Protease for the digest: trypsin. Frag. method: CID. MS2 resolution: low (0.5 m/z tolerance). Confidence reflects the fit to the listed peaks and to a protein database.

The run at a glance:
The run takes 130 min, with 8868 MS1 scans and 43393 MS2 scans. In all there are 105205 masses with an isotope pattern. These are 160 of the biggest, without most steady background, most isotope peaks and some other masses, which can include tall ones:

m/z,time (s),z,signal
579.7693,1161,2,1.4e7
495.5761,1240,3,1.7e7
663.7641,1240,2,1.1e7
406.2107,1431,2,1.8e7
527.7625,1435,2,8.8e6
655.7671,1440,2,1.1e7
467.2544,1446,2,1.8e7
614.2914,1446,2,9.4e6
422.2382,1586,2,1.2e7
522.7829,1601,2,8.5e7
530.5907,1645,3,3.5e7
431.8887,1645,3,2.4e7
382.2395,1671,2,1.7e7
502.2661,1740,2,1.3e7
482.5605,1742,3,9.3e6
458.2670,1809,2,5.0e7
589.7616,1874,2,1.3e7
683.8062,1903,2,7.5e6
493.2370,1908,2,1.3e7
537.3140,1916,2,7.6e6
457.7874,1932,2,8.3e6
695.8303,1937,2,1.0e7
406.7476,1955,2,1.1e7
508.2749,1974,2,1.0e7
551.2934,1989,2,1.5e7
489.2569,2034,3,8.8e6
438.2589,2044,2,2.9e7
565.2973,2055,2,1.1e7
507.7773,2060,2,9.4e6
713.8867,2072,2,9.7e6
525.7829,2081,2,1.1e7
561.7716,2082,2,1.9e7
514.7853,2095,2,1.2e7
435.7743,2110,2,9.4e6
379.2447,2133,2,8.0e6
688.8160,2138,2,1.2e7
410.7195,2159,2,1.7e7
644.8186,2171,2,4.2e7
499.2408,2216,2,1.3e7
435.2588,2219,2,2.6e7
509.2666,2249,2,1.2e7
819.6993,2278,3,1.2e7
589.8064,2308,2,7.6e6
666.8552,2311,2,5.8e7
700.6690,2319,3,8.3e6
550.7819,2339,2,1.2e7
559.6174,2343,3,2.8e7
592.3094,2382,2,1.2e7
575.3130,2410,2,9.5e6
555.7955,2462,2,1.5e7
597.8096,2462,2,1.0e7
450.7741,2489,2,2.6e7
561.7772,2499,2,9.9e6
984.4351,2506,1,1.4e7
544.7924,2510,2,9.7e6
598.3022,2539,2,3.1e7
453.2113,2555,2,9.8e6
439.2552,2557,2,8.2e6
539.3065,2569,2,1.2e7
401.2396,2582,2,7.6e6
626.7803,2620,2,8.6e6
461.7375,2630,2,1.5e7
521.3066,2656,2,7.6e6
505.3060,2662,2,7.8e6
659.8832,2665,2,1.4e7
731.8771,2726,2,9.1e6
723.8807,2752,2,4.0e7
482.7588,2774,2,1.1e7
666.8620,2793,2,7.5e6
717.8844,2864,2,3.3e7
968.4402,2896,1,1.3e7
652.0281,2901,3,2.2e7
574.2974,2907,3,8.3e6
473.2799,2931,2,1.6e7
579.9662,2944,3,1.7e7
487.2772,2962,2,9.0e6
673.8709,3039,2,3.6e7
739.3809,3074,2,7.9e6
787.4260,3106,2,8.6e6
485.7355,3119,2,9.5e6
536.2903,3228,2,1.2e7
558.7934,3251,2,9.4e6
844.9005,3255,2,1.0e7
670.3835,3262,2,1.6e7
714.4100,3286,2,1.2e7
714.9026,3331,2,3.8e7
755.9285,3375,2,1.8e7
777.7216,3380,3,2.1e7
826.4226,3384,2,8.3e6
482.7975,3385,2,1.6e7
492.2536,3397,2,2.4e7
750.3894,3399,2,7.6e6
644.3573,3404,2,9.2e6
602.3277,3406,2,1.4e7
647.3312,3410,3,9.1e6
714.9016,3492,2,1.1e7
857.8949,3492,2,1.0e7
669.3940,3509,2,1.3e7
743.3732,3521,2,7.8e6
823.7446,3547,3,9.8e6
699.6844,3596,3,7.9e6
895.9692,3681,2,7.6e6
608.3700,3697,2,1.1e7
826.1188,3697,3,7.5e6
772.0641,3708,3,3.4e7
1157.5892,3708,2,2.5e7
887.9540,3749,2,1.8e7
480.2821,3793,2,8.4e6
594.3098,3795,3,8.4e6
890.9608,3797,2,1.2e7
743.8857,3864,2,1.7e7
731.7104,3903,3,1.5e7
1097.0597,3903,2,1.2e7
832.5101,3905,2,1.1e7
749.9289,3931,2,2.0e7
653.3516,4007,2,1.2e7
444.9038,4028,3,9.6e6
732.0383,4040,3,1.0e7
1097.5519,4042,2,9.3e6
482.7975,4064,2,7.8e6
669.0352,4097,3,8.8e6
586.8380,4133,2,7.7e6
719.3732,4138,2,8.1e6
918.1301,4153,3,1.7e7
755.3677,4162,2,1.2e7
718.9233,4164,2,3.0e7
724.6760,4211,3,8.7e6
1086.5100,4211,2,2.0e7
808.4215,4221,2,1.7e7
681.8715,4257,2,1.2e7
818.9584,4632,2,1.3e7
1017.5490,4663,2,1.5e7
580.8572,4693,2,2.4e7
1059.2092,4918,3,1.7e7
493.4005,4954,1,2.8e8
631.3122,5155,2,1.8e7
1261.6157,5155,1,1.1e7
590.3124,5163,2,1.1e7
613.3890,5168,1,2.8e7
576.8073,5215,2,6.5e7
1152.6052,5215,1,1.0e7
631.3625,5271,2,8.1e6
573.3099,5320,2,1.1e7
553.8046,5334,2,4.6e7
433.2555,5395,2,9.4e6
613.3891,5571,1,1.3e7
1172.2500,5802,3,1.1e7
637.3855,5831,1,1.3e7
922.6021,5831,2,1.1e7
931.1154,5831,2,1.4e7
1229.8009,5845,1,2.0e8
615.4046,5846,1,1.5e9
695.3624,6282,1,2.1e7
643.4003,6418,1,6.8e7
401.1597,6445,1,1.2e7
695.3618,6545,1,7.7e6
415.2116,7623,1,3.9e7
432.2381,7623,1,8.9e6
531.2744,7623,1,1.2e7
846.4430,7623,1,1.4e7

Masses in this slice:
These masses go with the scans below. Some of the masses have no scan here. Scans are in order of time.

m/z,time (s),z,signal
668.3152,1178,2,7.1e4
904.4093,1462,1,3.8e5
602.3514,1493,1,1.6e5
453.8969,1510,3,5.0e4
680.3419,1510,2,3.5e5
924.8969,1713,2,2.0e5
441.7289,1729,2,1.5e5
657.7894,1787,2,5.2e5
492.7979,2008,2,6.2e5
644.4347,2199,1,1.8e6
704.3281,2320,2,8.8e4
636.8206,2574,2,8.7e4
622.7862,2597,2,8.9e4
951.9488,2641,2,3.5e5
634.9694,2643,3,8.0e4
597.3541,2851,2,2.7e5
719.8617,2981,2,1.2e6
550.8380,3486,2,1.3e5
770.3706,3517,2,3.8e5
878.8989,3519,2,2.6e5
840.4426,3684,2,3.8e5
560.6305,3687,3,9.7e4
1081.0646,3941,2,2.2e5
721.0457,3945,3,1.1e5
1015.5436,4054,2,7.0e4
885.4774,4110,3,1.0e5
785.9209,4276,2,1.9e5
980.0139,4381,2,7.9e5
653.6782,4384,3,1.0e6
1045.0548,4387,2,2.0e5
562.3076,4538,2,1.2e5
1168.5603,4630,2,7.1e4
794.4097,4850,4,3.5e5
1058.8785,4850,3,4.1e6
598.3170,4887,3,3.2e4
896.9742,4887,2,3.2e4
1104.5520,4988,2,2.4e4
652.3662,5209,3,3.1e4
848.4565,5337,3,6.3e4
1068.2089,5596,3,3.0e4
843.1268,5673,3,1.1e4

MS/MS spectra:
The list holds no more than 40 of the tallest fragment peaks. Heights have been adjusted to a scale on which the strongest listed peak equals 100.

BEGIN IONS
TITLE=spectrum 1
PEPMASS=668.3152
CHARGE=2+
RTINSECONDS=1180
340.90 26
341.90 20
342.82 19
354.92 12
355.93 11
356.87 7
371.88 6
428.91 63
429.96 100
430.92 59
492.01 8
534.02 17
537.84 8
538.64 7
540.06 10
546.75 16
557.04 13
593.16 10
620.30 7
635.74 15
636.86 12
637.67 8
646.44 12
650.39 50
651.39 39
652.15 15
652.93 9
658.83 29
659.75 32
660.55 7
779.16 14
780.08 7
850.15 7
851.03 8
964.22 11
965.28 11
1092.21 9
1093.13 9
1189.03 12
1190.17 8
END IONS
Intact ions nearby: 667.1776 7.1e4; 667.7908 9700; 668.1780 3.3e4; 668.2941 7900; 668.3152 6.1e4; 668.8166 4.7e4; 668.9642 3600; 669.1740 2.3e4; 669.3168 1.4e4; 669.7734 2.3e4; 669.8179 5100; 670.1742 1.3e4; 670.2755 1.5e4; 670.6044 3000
Peptide call: NEQNAEGTM[Oxidation]VVK
Assignment confidence: near certain
Peak assignments: {"650.39": "y6", "546.75": "y10²⁺", "779.16": "y7", "557.04": "b5", "354.92": "b3-NH3", "964.22": "y9", "540.06": "b5-NH3", "593.16": "y5", "1092.21": "y10", "492.01": "y4", "537.84": "y10-H2O²⁺", "780.08": "y7 iso1", "850.15": "y8", "371.88": "b3"}

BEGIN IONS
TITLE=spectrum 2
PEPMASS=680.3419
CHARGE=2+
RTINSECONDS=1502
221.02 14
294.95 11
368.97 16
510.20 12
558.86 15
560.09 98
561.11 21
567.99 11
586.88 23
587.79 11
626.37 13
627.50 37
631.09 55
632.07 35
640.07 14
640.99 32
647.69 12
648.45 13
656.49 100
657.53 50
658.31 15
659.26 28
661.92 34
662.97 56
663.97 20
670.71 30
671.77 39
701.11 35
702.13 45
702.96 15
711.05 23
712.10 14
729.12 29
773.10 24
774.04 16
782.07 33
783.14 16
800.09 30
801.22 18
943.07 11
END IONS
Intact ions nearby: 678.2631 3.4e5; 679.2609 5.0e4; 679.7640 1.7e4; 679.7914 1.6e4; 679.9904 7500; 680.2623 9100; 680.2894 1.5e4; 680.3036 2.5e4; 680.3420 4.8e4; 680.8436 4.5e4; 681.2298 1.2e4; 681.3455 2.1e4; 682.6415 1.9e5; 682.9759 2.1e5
Peptide call: TVSEAVAAAPDNSK
Assignment confidence: very likely
Peak assignments: {"560.09": "y5", "631.09": "y6", "702.13": "y7", "800.09": "b9", "729.12": "b8", "773.10": "y8", "586.88": "b6", "711.05": "b8-H2O", "561.11": "y5 iso1", "801.22": "b9 iso1", "702.96": "y7 iso1", "640.07": "b7-H2O", "943.07": "y10", "587.79": "b6 iso1"}

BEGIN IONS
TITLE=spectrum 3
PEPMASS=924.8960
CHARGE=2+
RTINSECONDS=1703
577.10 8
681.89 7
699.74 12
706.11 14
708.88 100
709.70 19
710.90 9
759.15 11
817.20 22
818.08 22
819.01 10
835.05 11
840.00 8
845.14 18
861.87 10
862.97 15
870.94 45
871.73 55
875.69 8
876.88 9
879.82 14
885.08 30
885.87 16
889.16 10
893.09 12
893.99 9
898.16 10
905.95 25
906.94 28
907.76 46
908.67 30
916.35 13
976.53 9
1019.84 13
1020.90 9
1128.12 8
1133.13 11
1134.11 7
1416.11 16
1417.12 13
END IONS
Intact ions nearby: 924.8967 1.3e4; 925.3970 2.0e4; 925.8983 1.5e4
Peptide call: TDDTPGELNAEENSSNR
Assignment confidence: near certain
Peak assignments: {"708.88": "y13²⁺", "905.95": "y8", "818.08": "y7-NH3", "817.20": "y7-H2O or y15²⁺", "706.11": "y6", "759.15": "y14²⁺", "835.05": "y7", "1133.13": "y10", "819.01": "y7-NH3 iso1", "889.16": "y8-NH3", "577.10": "y5", "1134.11": "y10 iso1"}

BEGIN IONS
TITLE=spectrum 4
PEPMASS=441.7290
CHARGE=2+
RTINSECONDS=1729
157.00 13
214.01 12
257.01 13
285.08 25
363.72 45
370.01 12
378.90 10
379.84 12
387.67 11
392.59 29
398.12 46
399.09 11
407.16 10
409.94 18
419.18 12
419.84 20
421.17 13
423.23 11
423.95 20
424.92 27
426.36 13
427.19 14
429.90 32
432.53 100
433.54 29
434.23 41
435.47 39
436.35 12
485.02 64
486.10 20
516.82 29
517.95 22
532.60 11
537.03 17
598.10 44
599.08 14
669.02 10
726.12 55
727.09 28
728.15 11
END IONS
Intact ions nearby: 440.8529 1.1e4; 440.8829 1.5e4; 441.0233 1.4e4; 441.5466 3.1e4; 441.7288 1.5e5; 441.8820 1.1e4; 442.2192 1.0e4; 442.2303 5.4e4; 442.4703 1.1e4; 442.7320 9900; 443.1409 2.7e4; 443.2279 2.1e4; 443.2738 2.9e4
Peptide call: GVGALYM[Oxidation]R
Assignment confidence: near certain
Peak assignments: {"432.53": "p-H2O²⁺", "485.02": "y3", "726.12": "y6", "398.12": "b5", "363.72": "y6²⁺", "598.10": "y4", "727.09": "y6 iso1", "285.08": "b4", "486.10": "y3 iso1", "599.08": "y4 iso1", "157.00": "b2", "214.01": "b3", "399.09": "b5 iso1", "669.02": "y5"}

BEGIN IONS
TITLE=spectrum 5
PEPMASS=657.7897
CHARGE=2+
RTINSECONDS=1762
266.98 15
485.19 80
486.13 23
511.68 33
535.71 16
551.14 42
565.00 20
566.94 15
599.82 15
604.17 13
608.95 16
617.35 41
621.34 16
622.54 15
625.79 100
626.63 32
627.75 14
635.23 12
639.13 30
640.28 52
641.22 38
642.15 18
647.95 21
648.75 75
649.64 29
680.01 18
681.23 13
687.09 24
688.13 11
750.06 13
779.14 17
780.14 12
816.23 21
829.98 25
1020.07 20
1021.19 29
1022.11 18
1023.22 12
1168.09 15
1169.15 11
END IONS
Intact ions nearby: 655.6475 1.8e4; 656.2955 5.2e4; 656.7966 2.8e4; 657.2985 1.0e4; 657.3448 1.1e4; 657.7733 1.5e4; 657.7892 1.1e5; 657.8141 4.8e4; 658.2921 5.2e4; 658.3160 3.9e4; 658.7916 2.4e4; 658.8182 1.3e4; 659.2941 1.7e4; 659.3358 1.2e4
Peptide call: M[Oxidation]FGM[Oxidation]ESDPAAVK
Assignment confidence: very likely
Peak assignments: {"485.19": "y5", "648.75": "p-H2O²⁺", "829.98": "b7", "687.09": "y7", "486.13": "y5 iso1", "816.23": "y8", "1020.07": "y10", "266.98": "a2", "1168.09": "b11", "688.13": "y7 iso1", "1169.15": "b11 iso1"}

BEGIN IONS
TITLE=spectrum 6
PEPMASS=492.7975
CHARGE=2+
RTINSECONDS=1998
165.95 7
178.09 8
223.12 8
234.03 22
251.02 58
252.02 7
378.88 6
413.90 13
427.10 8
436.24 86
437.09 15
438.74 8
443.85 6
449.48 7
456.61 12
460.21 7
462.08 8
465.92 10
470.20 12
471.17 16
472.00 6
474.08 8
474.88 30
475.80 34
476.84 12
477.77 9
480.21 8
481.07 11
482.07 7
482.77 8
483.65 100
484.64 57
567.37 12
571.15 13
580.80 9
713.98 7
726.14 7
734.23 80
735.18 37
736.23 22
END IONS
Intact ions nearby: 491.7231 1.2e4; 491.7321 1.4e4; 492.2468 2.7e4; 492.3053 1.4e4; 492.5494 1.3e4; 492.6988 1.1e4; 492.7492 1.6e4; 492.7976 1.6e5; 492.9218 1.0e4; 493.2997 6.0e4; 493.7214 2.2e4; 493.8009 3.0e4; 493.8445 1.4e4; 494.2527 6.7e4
Peptide call: IHYTPLLK
Assignment confidence: likely
Peak assignments: {"483.65": "p-H2O²⁺", "436.24": "y7²⁺", "734.23": "y6", "251.02": "b2", "735.18": "y6 iso1", "571.15": "y5", "413.90": "b3", "470.20": "y4", "223.12": "a2", "427.10": "y7-H2O²⁺"}

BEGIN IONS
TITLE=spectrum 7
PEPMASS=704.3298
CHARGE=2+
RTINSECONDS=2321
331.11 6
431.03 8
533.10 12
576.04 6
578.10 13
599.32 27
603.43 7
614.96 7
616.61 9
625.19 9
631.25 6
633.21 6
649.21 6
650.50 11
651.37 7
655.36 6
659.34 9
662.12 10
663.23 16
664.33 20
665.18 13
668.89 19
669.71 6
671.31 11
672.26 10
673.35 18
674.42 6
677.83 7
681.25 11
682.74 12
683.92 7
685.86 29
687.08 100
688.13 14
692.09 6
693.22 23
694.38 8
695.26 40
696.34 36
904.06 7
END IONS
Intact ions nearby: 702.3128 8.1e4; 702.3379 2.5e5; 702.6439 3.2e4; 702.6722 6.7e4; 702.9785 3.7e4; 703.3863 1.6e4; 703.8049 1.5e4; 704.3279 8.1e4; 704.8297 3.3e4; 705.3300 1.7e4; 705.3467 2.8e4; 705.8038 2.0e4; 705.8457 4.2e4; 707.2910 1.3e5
Peptide call: GTSEEELEGTLDK
Assignment confidence: very likely
Peak assignments: {"695.26": "p-H2O²⁺", "533.10": "y5", "662.12": "y6", "633.21": "b6"}

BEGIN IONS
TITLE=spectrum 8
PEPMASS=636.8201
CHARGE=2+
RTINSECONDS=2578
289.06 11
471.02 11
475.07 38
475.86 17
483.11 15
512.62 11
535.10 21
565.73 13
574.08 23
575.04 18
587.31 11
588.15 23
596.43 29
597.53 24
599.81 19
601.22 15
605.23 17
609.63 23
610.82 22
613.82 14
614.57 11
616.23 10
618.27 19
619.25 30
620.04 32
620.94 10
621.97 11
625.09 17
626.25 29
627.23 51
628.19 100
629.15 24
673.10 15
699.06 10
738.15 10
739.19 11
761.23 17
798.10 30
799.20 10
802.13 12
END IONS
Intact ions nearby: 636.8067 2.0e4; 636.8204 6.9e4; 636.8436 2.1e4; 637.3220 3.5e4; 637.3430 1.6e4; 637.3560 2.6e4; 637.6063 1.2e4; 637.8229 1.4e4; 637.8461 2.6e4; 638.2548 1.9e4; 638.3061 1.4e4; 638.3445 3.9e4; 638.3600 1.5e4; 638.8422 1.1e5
Peptide call: AAADAAEVVWNR
Assignment confidence: near certain
Peak assignments: {"475.07": "y3", "798.10": "b9", "574.08": "y4", "601.22": "y11²⁺", "673.10": "y5", "565.73": "y10²⁺", "802.13": "y6", "471.02": "b6", "289.06": "y2", "699.06": "b8", "799.20": "b9 iso1"}

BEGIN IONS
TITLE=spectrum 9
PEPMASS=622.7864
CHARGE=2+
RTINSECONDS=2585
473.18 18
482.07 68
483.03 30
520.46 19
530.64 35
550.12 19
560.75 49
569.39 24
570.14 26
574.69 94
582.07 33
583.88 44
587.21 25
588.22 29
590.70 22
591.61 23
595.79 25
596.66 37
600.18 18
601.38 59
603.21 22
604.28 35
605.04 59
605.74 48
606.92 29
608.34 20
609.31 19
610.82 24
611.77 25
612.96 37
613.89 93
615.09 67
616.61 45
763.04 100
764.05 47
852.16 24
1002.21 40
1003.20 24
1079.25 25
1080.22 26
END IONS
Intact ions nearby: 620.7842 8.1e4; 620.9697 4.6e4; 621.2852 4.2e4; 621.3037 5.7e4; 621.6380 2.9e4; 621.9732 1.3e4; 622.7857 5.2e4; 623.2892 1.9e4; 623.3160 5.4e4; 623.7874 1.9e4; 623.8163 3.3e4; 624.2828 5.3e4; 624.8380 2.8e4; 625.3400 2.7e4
Peptide call: unidentified

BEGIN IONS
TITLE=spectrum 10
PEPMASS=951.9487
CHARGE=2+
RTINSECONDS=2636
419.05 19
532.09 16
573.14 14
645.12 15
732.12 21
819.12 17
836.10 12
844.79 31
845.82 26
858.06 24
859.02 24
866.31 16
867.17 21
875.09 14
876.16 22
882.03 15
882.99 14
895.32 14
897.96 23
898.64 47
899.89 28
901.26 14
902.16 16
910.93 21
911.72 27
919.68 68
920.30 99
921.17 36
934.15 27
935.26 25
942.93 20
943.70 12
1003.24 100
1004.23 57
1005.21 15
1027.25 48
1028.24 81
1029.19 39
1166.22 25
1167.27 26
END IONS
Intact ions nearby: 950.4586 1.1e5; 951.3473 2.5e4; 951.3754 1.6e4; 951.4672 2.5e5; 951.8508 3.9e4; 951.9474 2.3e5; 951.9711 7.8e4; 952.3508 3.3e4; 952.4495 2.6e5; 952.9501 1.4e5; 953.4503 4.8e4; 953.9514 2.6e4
Peptide call: LGM[Oxidation]GTNM[Oxidation]YPSSSLLGQSK
Assignment confidence: near certain
Peak assignments: {"1003.24": "y10", "1004.23": "y10 iso1", "899.89": "b8", "1166.22": "y11", "732.12": "y7", "942.93": "p-H2O²⁺", "419.05": "y4", "819.12": "y8", "532.09": "y5", "882.03": "b8-H2O", "645.12": "y6", "895.32": "y17²⁺", "573.14": "b6-NH3"}

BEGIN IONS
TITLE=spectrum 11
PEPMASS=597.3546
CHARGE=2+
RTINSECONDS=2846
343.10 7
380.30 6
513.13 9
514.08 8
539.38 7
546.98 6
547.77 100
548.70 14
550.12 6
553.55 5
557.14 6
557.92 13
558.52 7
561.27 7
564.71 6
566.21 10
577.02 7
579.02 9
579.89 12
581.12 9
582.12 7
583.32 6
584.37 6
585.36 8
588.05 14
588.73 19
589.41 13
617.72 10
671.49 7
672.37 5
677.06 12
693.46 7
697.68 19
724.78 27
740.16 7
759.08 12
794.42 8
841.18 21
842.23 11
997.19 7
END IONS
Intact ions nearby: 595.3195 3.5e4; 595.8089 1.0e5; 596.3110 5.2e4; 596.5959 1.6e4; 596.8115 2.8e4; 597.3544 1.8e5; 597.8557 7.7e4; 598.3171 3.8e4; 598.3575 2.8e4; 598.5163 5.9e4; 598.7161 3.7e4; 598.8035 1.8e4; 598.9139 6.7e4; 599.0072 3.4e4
Peptide call: VPGVTNLGLAPR
Assignment confidence: near certain
Peak assignments: {"547.77": "y11²⁺", "841.18": "y8", "588.05": "p-H2O²⁺", "842.23": "y8 iso1", "513.13": "y5", "343.10": "y3", "740.16": "y7", "550.12": "b6-H2O"}

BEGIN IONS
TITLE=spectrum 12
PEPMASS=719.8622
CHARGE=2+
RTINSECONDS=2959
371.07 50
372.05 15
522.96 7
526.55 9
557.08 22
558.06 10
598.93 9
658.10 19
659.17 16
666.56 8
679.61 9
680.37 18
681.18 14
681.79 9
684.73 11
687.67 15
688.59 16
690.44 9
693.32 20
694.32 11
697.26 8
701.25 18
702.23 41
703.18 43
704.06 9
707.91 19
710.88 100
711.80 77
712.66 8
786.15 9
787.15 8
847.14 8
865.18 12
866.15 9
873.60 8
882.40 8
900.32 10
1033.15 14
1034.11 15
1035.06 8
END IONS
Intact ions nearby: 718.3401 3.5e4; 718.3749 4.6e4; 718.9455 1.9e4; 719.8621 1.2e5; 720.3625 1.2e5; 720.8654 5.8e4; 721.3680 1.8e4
Peptide call: QYTM[Oxidation]LQTWPVR
Assignment confidence: very likely
Peak assignments: {"710.88": "p-H2O²⁺", "371.07": "y3", "557.08": "y4", "658.10": "y5", "372.05": "y3 iso1", "865.18": "b7-NH3", "558.06": "y4 iso1", "786.15": "y6", "882.40": "b7 or y7-NH3", "522.96": "b4-NH3"}

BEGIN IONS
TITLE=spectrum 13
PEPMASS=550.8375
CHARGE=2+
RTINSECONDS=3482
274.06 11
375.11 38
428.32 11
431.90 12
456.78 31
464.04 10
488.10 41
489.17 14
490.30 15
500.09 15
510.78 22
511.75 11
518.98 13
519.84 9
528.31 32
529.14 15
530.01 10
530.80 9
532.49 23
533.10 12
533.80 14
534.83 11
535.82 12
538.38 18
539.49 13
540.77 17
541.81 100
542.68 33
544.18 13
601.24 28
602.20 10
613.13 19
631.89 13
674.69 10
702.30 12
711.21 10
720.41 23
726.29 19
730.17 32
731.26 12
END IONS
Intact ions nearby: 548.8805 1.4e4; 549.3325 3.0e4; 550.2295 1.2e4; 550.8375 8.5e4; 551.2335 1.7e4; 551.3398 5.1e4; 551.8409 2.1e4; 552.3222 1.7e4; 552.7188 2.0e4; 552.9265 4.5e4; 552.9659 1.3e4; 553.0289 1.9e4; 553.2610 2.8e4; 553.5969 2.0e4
Peptide call: IGSLEILTVR
Assignment confidence: near certain
Peak assignments: {"541.81": "p-H2O²⁺", "488.10": "y4", "375.11": "y3", "730.17": "y6", "601.24": "y5", "726.29": "b7", "613.13": "b6", "500.09": "b5", "489.17": "y4 iso1", "731.26": "y6 iso1", "274.06": "y2", "602.20": "y5 iso1"}

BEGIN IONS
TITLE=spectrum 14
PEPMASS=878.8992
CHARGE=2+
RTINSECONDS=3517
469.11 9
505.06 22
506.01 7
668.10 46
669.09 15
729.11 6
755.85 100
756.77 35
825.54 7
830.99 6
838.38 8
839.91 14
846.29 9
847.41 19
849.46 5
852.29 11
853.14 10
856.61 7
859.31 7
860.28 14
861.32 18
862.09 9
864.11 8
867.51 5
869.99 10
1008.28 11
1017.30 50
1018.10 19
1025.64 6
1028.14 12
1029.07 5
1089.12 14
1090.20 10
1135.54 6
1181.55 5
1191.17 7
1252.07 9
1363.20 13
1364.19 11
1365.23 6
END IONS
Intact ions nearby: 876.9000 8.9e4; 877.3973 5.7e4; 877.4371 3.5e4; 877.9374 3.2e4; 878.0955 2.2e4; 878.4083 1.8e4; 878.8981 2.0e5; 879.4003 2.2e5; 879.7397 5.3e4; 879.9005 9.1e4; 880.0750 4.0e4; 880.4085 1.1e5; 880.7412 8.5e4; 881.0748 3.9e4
Peptide call: FVFGDYM[Oxidation]NVYTEQK
Assignment confidence: very likely
Peak assignments: {"755.85": "y12²⁺", "668.10": "y5", "505.06": "y4", "669.09": "y5 iso1", "1089.12": "b9", "1363.20": "y11", "1028.14": "y8", "1364.19": "y11 iso1", "1090.20": "b9 iso1", "1252.07": "b10", "864.11": "y7-NH3", "1191.17": "y9", "506.01": "y4 iso1", "729.11": "b6", "1029.07": "y8 iso1"}

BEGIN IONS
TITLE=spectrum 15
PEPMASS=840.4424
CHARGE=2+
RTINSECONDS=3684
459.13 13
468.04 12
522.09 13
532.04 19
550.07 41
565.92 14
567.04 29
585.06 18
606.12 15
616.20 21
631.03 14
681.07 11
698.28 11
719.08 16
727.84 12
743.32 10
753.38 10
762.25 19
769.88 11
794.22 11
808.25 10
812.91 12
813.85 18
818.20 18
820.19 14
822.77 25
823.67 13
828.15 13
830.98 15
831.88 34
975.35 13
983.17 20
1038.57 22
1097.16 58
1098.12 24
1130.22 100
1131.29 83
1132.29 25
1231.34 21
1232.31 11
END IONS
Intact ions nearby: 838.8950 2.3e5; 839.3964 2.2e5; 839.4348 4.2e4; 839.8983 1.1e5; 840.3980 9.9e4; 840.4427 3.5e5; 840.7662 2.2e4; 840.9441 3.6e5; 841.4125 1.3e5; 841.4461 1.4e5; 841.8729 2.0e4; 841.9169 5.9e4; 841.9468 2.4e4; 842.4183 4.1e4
Peptide call: GVYETPGGTVLFNAVR
Assignment confidence: near certain
Peak assignments: {"1130.22": "y11", "1131.29": "y11 iso1", "550.07": "b5", "1231.34": "y12", "616.20": "y12²⁺", "762.25": "y14²⁺", "532.04": "b5-H2O", "818.20": "y7", "719.08": "y6", "606.12": "y5", "830.98": "p-H2O²⁺", "522.09": "a5", "459.13": "y4", "1232.31": "y12 iso1"}

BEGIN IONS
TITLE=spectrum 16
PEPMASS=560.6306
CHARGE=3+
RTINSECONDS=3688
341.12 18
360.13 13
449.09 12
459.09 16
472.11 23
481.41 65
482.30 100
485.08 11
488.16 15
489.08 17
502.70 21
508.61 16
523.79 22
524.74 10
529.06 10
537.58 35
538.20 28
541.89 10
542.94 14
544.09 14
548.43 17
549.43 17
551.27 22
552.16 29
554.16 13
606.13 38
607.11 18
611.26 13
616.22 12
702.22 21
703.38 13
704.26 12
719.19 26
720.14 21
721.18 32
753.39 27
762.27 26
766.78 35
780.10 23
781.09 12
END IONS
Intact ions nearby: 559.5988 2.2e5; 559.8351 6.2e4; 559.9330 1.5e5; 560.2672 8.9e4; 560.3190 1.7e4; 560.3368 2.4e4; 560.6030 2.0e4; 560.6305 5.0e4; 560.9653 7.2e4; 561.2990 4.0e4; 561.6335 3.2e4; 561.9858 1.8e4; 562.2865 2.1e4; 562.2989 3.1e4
The same neutral mass as scan 15, in a different charge state and at about the same time. The peaks in common include scan 15's y4, y5, y6, y12²⁺ and y14²⁺.
Peptide call: GVYETPGGTVLFNAVR
Assignment confidence: very likely
Peak assignments: {"481.41": "b10²⁺", "606.13": "y5", "537.58": "b11²⁺", "753.39": "b15²⁺ or y14-H2O²⁺", "719.19": "y6", "762.27": "y14²⁺", "607.11": "y5 iso1", "459.09": "y4", "611.26": "b12²⁺", "449.09": "b4", "616.22": "y12²⁺"}

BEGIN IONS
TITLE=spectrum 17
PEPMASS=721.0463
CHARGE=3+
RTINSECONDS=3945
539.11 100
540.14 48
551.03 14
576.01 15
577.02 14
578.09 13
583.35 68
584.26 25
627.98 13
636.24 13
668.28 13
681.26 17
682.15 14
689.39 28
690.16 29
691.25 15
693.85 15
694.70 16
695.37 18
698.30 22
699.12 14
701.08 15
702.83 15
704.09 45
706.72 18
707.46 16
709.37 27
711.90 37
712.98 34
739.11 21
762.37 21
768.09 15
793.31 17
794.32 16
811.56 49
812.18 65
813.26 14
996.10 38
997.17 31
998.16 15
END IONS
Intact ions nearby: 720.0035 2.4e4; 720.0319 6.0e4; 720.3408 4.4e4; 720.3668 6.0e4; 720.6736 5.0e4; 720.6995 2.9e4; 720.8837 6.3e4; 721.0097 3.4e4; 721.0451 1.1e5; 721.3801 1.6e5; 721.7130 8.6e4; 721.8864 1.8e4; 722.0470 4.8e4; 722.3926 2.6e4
Peptide call: AVEYLYSGIPETAEVPPVAR
Assignment confidence: very likely
Peak assignments: {"539.11": "y5", "583.35": "y11²⁺", "812.18": "b15²⁺", "540.14": "y5 iso1", "996.10": "y18²⁺", "711.90": "y14²⁺", "762.37": "b14²⁺", "739.11": "b6", "793.31": "y15²⁺", "576.01": "b5", "668.28": "y13²⁺"}

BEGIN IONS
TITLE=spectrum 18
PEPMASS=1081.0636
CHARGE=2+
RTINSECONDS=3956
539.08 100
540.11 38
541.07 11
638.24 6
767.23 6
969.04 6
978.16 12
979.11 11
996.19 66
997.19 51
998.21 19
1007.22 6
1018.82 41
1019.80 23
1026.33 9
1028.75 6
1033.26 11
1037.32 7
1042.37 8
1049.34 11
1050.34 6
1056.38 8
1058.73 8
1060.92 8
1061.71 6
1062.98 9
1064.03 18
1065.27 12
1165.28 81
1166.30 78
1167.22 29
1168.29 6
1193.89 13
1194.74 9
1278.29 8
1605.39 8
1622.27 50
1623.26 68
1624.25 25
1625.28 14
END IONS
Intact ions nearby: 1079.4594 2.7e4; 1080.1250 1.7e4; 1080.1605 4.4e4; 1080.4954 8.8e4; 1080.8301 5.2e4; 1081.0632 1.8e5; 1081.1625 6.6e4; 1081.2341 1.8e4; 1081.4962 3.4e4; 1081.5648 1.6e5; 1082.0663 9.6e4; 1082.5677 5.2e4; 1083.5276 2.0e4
Peptide call: AVEYLYSGIPETAEVPPVAR
Assignment confidence: very likely
Peak assignments: {"539.08": "y5", "1165.28": "y11", "996.19": "b9", "997.19": "b9 iso1", "540.11": "y5 iso1", "978.16": "b9-H2O", "1278.29": "y12", "767.23": "y7", "638.24": "y6"}

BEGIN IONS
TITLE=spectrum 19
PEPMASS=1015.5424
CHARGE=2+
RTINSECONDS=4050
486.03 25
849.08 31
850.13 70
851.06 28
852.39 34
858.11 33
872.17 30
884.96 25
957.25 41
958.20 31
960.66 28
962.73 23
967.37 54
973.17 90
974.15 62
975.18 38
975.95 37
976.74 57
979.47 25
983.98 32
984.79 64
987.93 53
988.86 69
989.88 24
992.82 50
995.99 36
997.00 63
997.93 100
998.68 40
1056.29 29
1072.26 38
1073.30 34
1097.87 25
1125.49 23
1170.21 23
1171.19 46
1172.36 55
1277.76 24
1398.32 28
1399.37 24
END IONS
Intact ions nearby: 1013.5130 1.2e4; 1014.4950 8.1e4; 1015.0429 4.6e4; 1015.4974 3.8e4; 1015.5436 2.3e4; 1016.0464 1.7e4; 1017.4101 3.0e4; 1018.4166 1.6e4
Peptide call: M[Oxidation]LLDAAGGIVVTNDGNAILR with an M+1 precursor
Assignment confidence: likely
Could also be: MLLDASGGIVVTNDGNAILR with an M+1 precursor, long shot
Peak assignments under the best match: {"973.17": "y9", "974.15": "y9 iso1", "1171.19": "y11", "957.25": "b10", "1072.26": "y10", "858.11": "b9", "958.20": "b10 iso1", "872.17": "y8", "1056.29": "b11", "1398.32": "y14", "884.96": "y18²⁺", "1399.37": "y14 iso1"}

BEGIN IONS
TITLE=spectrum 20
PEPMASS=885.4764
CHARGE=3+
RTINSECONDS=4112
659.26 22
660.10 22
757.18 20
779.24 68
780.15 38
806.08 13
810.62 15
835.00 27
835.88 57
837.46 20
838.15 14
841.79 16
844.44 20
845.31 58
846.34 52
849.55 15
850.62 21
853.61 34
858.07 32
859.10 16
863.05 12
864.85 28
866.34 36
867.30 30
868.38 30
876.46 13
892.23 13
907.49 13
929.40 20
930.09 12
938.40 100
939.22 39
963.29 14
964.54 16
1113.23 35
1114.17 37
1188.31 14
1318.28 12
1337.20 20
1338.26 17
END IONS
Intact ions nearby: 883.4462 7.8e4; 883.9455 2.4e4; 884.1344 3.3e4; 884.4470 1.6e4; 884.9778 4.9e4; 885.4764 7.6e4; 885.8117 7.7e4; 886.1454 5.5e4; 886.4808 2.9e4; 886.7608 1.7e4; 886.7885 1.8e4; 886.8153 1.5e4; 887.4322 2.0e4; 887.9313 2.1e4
Peptide call: ESLTVARPPEVSAPDAAALPVAALTAH
Assignment confidence: toss-up
Peak assignments: {"938.40": "b19²⁺", "779.24": "y8", "780.15": "y8 iso1", "659.26": "y14²⁺", "837.46": "b8-NH3 or b17-H2O²⁺", "892.23": "y19-H2O²⁺ or y9"}

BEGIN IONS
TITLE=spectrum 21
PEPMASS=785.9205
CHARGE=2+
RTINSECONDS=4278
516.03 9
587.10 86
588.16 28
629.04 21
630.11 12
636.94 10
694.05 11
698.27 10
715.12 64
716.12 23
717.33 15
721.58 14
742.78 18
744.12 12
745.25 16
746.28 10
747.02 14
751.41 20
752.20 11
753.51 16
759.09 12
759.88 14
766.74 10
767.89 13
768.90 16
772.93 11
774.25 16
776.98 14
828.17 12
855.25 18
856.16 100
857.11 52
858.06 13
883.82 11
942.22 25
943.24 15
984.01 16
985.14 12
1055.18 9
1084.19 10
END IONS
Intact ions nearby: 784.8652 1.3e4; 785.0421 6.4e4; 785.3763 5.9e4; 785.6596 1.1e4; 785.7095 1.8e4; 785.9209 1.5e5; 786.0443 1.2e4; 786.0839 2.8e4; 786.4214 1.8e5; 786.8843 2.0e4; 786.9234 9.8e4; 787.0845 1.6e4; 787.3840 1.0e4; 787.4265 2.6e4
Peptide call: [Acetyl]-STGDLLNIQPTELK
Assignment confidence: very likely
Peak assignments: {"856.16": "b8", "587.10": "y5", "715.12": "y6", "857.11": "b8 iso1", "588.16": "y5 iso1", "942.22": "y8", "716.12": "y6 iso1", "629.04": "b6", "943.24": "y8 iso1", "776.98": "p-H2O²⁺", "828.17": "y7", "516.03": "b5"}

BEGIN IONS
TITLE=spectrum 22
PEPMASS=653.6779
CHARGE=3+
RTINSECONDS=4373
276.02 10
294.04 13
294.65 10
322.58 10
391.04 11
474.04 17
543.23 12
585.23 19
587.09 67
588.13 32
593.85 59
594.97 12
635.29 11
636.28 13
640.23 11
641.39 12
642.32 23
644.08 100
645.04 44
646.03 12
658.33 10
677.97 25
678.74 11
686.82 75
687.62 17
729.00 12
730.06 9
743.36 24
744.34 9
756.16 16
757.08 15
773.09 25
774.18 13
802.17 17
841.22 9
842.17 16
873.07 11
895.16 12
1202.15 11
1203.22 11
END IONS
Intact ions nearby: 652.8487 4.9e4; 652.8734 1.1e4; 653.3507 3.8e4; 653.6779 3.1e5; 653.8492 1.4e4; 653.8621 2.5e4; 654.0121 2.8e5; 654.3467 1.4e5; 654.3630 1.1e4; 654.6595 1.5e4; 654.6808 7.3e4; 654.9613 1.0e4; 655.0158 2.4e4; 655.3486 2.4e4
Peptide call: IFNVLGETVDNLGPVDTR
Assignment confidence: near certain
Peak assignments: {"644.08": "y6", "686.82": "b13²⁺ or y13²⁺", "587.09": "y5 or b5", "593.85": "y11²⁺", "645.04": "y6 iso1", "773.09": "b7", "743.36": "y14²⁺", "474.04": "b4", "842.17": "b16²⁺", "756.16": "b7-NH3", "774.18": "b7 iso1", "294.04": "y5²⁺ or b5²⁺", "543.23": "y10²⁺", "391.04": "y3", "276.02": "y2", "658.33": "y12²⁺ or b12²⁺", "322.58": "y6²⁺ or b6²⁺"}

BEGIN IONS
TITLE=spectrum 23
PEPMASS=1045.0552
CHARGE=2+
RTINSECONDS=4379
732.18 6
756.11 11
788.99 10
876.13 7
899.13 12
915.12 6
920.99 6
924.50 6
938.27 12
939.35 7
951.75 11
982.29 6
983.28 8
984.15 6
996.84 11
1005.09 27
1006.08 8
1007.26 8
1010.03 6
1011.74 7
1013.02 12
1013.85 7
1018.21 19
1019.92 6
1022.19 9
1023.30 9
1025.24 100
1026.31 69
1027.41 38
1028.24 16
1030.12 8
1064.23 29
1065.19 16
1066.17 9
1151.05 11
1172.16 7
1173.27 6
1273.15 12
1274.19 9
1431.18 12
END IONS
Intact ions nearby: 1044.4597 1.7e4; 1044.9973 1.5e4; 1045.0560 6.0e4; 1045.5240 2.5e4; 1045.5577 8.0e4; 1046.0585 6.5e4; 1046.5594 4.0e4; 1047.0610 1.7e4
Peptide call: IQVGIFSATM[Oxidation]PPEALEITR
Assignment confidence: long shot
Peak assignments: {"1025.24": "y9", "1026.31": "y9 iso1", "1064.23": "b10", "1065.19": "b10 iso1", "1273.15": "y11", "899.13": "b9-H2O", "1274.19": "y11 iso1", "1007.26": "y9-H2O", "1172.16": "y10", "1173.27": "y10 iso1", "924.50": "y17²⁺"}

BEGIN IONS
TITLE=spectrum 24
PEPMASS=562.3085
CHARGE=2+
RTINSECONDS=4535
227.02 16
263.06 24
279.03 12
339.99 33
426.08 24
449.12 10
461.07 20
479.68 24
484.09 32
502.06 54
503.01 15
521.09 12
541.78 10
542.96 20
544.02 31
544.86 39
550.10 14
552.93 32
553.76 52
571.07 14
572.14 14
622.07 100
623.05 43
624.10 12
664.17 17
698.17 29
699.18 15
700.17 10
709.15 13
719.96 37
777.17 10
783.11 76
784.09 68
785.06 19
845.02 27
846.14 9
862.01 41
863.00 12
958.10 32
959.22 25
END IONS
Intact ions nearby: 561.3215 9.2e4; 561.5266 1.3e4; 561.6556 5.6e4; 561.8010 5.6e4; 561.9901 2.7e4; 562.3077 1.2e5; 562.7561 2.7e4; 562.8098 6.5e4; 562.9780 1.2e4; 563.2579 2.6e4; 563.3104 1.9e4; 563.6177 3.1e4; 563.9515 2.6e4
Peptide call: LITSSPVM[Oxidation]LF
Assignment confidence: near certain
Peak assignments: {"622.07": "y5", "502.06": "b5", "623.05": "y5 iso1", "552.93": "p-H2O²⁺", "484.09": "b5-H2O", "698.17": "b7", "426.08": "y3", "227.02": "b2", "503.01": "b5 iso1", "699.18": "b7 iso1", "709.15": "y6", "279.03": "y2"}

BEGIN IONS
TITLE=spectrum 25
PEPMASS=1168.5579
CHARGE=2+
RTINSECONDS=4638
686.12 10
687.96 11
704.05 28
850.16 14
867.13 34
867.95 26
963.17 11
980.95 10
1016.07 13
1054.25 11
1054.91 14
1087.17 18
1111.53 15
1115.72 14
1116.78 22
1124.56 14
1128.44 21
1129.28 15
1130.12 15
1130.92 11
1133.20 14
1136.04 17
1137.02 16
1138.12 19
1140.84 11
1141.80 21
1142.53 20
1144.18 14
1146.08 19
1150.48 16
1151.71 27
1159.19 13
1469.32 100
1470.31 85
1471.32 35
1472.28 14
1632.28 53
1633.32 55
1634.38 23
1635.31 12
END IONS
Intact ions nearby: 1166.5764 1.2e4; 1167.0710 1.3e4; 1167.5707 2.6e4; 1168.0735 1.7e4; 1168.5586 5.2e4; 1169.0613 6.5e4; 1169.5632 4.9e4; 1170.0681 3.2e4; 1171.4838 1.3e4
Peptide call: DIFGDGVYPDVAATNLYYGGTK
Assignment confidence: very likely
Peak assignments: {"1469.32": "y14", "1470.31": "y14 iso1", "867.13": "b8", "704.05": "b7", "1087.17": "y10", "1016.07": "y9", "1159.19": "p-H2O²⁺", "687.96": "y6", "1054.25": "y20²⁺", "686.12": "b7-H2O", "980.95": "y19²⁺"}

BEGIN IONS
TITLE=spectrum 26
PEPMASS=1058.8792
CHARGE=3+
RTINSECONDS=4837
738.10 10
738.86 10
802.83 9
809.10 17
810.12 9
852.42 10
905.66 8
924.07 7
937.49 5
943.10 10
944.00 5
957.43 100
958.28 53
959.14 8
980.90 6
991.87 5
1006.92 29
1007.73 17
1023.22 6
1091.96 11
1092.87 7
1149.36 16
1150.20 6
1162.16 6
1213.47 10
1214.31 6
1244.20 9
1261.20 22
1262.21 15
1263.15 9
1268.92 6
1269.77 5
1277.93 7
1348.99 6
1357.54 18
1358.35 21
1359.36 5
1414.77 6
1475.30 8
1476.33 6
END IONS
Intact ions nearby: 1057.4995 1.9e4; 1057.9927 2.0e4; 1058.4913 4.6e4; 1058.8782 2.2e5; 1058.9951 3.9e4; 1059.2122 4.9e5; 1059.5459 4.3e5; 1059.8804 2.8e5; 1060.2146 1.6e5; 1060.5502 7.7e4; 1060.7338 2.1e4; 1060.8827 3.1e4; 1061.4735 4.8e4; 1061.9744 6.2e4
Peptide call: YAIIC[Carbamidomethyl]QENGLVPIVEPEILVDGPHDIDR
Assignment confidence: near certain
Peak assignments: {"957.43": "y17²⁺", "1006.92": "y18²⁺", "1261.20": "b11", "1358.35": "b12", "1357.54": "y24²⁺", "809.10": "y7", "1149.36": "y21²⁺", "1262.21": "b11 iso1", "1091.96": "y20²⁺", "738.10": "y13²⁺", "1213.47": "y22²⁺", "943.10": "y25³⁺", "852.42": "y15²⁺", "802.83": "y14²⁺", "810.12": "y7 iso1", "1244.20": "b11-NH3", "1475.30": "y13", "924.07": "y8", "1023.22": "y9", "1162.16": "b10", "1476.33": "y13 iso1", "1359.36": "b12 iso1"}

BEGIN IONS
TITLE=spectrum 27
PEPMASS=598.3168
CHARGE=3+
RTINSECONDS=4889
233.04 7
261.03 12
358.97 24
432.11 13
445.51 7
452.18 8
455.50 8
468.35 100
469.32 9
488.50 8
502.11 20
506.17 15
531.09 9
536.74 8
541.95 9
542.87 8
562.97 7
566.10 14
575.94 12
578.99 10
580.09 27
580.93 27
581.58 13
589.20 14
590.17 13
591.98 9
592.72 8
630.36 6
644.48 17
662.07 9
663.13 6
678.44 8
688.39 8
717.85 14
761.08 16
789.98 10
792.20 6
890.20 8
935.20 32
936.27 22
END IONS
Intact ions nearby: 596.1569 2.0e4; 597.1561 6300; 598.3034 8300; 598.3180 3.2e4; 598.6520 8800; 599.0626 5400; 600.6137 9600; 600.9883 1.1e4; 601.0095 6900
Peptide call: FQFPDGVVLQGVFSPR
Assignment confidence: very likely
Peak assignments: {"580.09": "y11²⁺", "358.97": "y3", "644.48": "b12²⁺", "761.08": "b14²⁺", "506.17": "y4", "717.85": "b13²⁺", "566.10": "b10²⁺", "789.98": "y7", "662.07": "y6", "452.18": "y8²⁺", "890.20": "b8", "445.51": "b8²⁺"}

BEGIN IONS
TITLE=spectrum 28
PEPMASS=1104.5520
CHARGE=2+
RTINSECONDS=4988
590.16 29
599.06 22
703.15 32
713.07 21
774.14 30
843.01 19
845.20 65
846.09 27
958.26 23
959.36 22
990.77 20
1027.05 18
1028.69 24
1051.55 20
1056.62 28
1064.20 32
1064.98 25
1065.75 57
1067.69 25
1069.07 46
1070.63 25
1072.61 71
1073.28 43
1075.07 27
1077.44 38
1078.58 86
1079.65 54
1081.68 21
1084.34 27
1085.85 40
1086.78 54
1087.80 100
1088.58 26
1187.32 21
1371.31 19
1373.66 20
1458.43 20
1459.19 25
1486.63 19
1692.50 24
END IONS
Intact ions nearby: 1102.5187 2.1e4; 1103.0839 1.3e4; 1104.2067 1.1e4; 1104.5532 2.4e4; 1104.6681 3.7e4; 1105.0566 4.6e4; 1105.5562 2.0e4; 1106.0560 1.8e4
Peptide call: C[Carbamidomethyl]NAGLSFSNADLIAALTLNDK
Assignment confidence: very likely
Peak assignments: {"845.20": "y8", "703.15": "y6", "774.14": "y7", "590.16": "y5", "846.09": "y8 iso1", "1692.50": "y16", "958.26": "y9", "1458.43": "y14", "1371.31": "y13"}

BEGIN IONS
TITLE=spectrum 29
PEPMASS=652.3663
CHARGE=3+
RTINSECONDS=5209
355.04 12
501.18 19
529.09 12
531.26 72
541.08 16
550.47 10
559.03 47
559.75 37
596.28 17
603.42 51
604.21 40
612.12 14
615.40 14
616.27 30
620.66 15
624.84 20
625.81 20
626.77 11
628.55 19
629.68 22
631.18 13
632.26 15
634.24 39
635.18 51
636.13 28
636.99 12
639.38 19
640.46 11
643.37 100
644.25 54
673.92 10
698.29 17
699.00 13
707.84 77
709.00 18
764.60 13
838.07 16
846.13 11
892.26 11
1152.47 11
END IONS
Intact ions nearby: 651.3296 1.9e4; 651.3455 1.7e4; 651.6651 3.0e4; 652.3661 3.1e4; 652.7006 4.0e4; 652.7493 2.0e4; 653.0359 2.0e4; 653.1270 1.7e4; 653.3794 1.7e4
Peptide call: LSLINPSLPQLQDFLEK
Assignment confidence: long shot
Peak assignments: {"707.84": "y12²⁺", "559.03": "y9²⁺", "616.27": "y10²⁺", "699.00": "y12-H2O²⁺", "892.26": "y7", "550.47": "y9-H2O²⁺"}

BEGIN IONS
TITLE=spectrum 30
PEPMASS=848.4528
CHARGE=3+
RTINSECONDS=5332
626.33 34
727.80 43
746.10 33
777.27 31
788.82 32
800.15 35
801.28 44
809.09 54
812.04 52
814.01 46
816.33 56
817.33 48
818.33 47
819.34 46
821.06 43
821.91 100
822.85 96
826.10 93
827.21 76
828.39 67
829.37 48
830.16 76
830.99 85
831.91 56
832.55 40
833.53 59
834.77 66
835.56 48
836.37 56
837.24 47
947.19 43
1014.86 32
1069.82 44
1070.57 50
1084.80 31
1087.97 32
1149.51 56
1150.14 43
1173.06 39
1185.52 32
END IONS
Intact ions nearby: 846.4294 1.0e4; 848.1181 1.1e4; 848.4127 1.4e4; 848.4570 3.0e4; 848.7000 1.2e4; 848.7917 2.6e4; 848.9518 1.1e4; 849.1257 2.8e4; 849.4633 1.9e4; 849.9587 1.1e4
Peptide call: ASIGPETTALIM[Oxidation]GAGPIGLVTM[Oxidation]LAAR
Assignment confidence: toss-up
Peak assignments: {"1149.51": "b24²⁺", "1185.52": "b25²⁺", "777.27": "y7"}

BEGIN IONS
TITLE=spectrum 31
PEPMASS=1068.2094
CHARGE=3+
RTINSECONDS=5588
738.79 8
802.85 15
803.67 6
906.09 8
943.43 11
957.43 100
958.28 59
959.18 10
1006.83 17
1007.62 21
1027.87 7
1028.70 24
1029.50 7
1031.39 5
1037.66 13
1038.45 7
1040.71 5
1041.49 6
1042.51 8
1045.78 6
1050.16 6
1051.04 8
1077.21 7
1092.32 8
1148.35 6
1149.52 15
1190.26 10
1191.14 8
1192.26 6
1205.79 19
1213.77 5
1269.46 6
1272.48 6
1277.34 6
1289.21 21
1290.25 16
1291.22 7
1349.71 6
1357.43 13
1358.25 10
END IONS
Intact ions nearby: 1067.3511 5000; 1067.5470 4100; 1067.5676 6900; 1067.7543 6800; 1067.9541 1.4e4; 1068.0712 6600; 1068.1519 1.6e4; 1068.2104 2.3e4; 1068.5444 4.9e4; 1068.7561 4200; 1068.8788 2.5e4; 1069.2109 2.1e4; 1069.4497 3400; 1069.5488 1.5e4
Peptide call: [Formyl]-YAIIC[Carbamidomethyl]QENGLVPIVEPEILVDGPHDIDR
Assignment confidence: long shot
Peak assignments: {"957.43": "y17²⁺", "1289.21": "b11", "1006.83": "y18²⁺", "1290.25": "b11 iso1", "1149.52": "y21²⁺", "802.85": "y14²⁺", "1357.43": "y24²⁺", "1190.26": "b10", "1092.32": "y20²⁺", "1191.14": "b10 iso1", "1077.21": "b9", "1277.34": "y23²⁺"}

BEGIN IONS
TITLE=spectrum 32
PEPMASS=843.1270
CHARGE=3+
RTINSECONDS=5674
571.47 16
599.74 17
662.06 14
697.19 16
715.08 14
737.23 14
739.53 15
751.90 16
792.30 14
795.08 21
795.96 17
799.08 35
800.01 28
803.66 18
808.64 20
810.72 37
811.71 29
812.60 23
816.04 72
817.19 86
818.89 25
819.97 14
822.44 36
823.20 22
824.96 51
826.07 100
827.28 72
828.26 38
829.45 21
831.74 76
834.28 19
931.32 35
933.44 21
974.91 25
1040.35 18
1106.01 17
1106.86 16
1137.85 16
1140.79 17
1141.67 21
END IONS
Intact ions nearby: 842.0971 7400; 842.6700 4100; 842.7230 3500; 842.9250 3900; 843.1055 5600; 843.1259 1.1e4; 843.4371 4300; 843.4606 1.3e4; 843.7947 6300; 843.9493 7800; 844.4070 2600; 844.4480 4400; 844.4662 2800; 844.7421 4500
Peptide call: ASIGPETTALIM[Oxidation]GAGPIGLVTMLAAR
Assignment confidence: toss-up
Peak assignments: {"931.32": "y9", "799.08": "b17²⁺", "933.44": "b20²⁺", "1141.67": "y11 or b24²⁺", "599.74": "y12²⁺", "1106.01": "b23²⁺", "571.47": "y11²⁺", "737.23": "y15²⁺", "662.06": "y6"}

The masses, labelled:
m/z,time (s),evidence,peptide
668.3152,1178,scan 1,NEQNAEGTM[Oxidation]VVK
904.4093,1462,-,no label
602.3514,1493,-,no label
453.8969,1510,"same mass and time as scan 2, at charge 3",TVSEAVAAAPDNSK
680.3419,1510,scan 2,TVSEAVAAAPDNSK
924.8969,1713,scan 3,TDDTPGELNAEENSSNR
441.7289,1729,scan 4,GVGALYM[Oxidation]R
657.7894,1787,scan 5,M[Oxidation]FGM[Oxidation]ESDPAAVK
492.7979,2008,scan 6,IHYTPLLK (uncertain)
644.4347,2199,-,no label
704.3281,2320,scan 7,GTSEEELEGTLDK
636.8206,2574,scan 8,AAADAAEVVWNR
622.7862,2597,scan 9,no label
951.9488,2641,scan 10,LGM[Oxidation]GTNM[Oxidation]YPSSSLLGQSK
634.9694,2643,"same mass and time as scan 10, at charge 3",LGM[Oxidation]GTNM[Oxidation]YPSSSLLGQSK
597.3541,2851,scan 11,VPGVTNLGLAPR
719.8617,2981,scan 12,QYTM[Oxidation]LQTWPVR
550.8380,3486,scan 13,IGSLEILTVR
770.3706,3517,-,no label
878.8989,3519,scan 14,FVFGDYM[Oxidation]NVYTEQK
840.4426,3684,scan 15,GVYETPGGTVLFNAVR
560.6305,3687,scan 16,GVYETPGGTVLFNAVR
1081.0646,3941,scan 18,AVEYLYSGIPETAEVPPVAR
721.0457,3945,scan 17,AVEYLYSGIPETAEVPPVAR
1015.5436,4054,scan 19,M[Oxidation]LLDAAGGIVVTNDGNAILR with an M+1 precursor (uncertain)
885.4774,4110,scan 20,ESLTVARPPEVSAPDAAALPVAALTAH (uncertain)
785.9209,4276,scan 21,[Acetyl]-STGDLLNIQPTELK
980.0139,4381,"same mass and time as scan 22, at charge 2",IFNVLGETVDNLGPVDTR
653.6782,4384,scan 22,IFNVLGETVDNLGPVDTR
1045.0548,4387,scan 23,IQVGIFSATM[Oxidation]PPEALEITR (only a guess)
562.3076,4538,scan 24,LITSSPVM[Oxidation]LF
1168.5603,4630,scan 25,DIFGDGVYPDVAATNLYYGGTK
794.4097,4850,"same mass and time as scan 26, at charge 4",YAIIC[Carbamidomethyl]QENGLVPIVEPEILVDGPHDIDR
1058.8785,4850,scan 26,YAIIC[Carbamidomethyl]QENGLVPIVEPEILVDGPHDIDR
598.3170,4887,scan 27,FQFPDGVVLQGVFSPR
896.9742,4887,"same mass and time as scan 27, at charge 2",FQFPDGVVLQGVFSPR
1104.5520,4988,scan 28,C[Carbamidomethyl]NAGLSFSNADLIAALTLNDK
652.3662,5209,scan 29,LSLINPSLPQLQDFLEK (only a guess)
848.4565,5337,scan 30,ASIGPETTALIM[Oxidation]GAGPIGLVTM[Oxidation]LAAR (only a guess)
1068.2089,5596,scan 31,[Formyl]-YAIIC[Carbamidomethyl]QENGLVPIVEPEILVDGPHDIDR (only a guess)
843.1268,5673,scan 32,ASIGPETTALIM[Oxidation]GAGPIGLVTMLAAR (uncertain)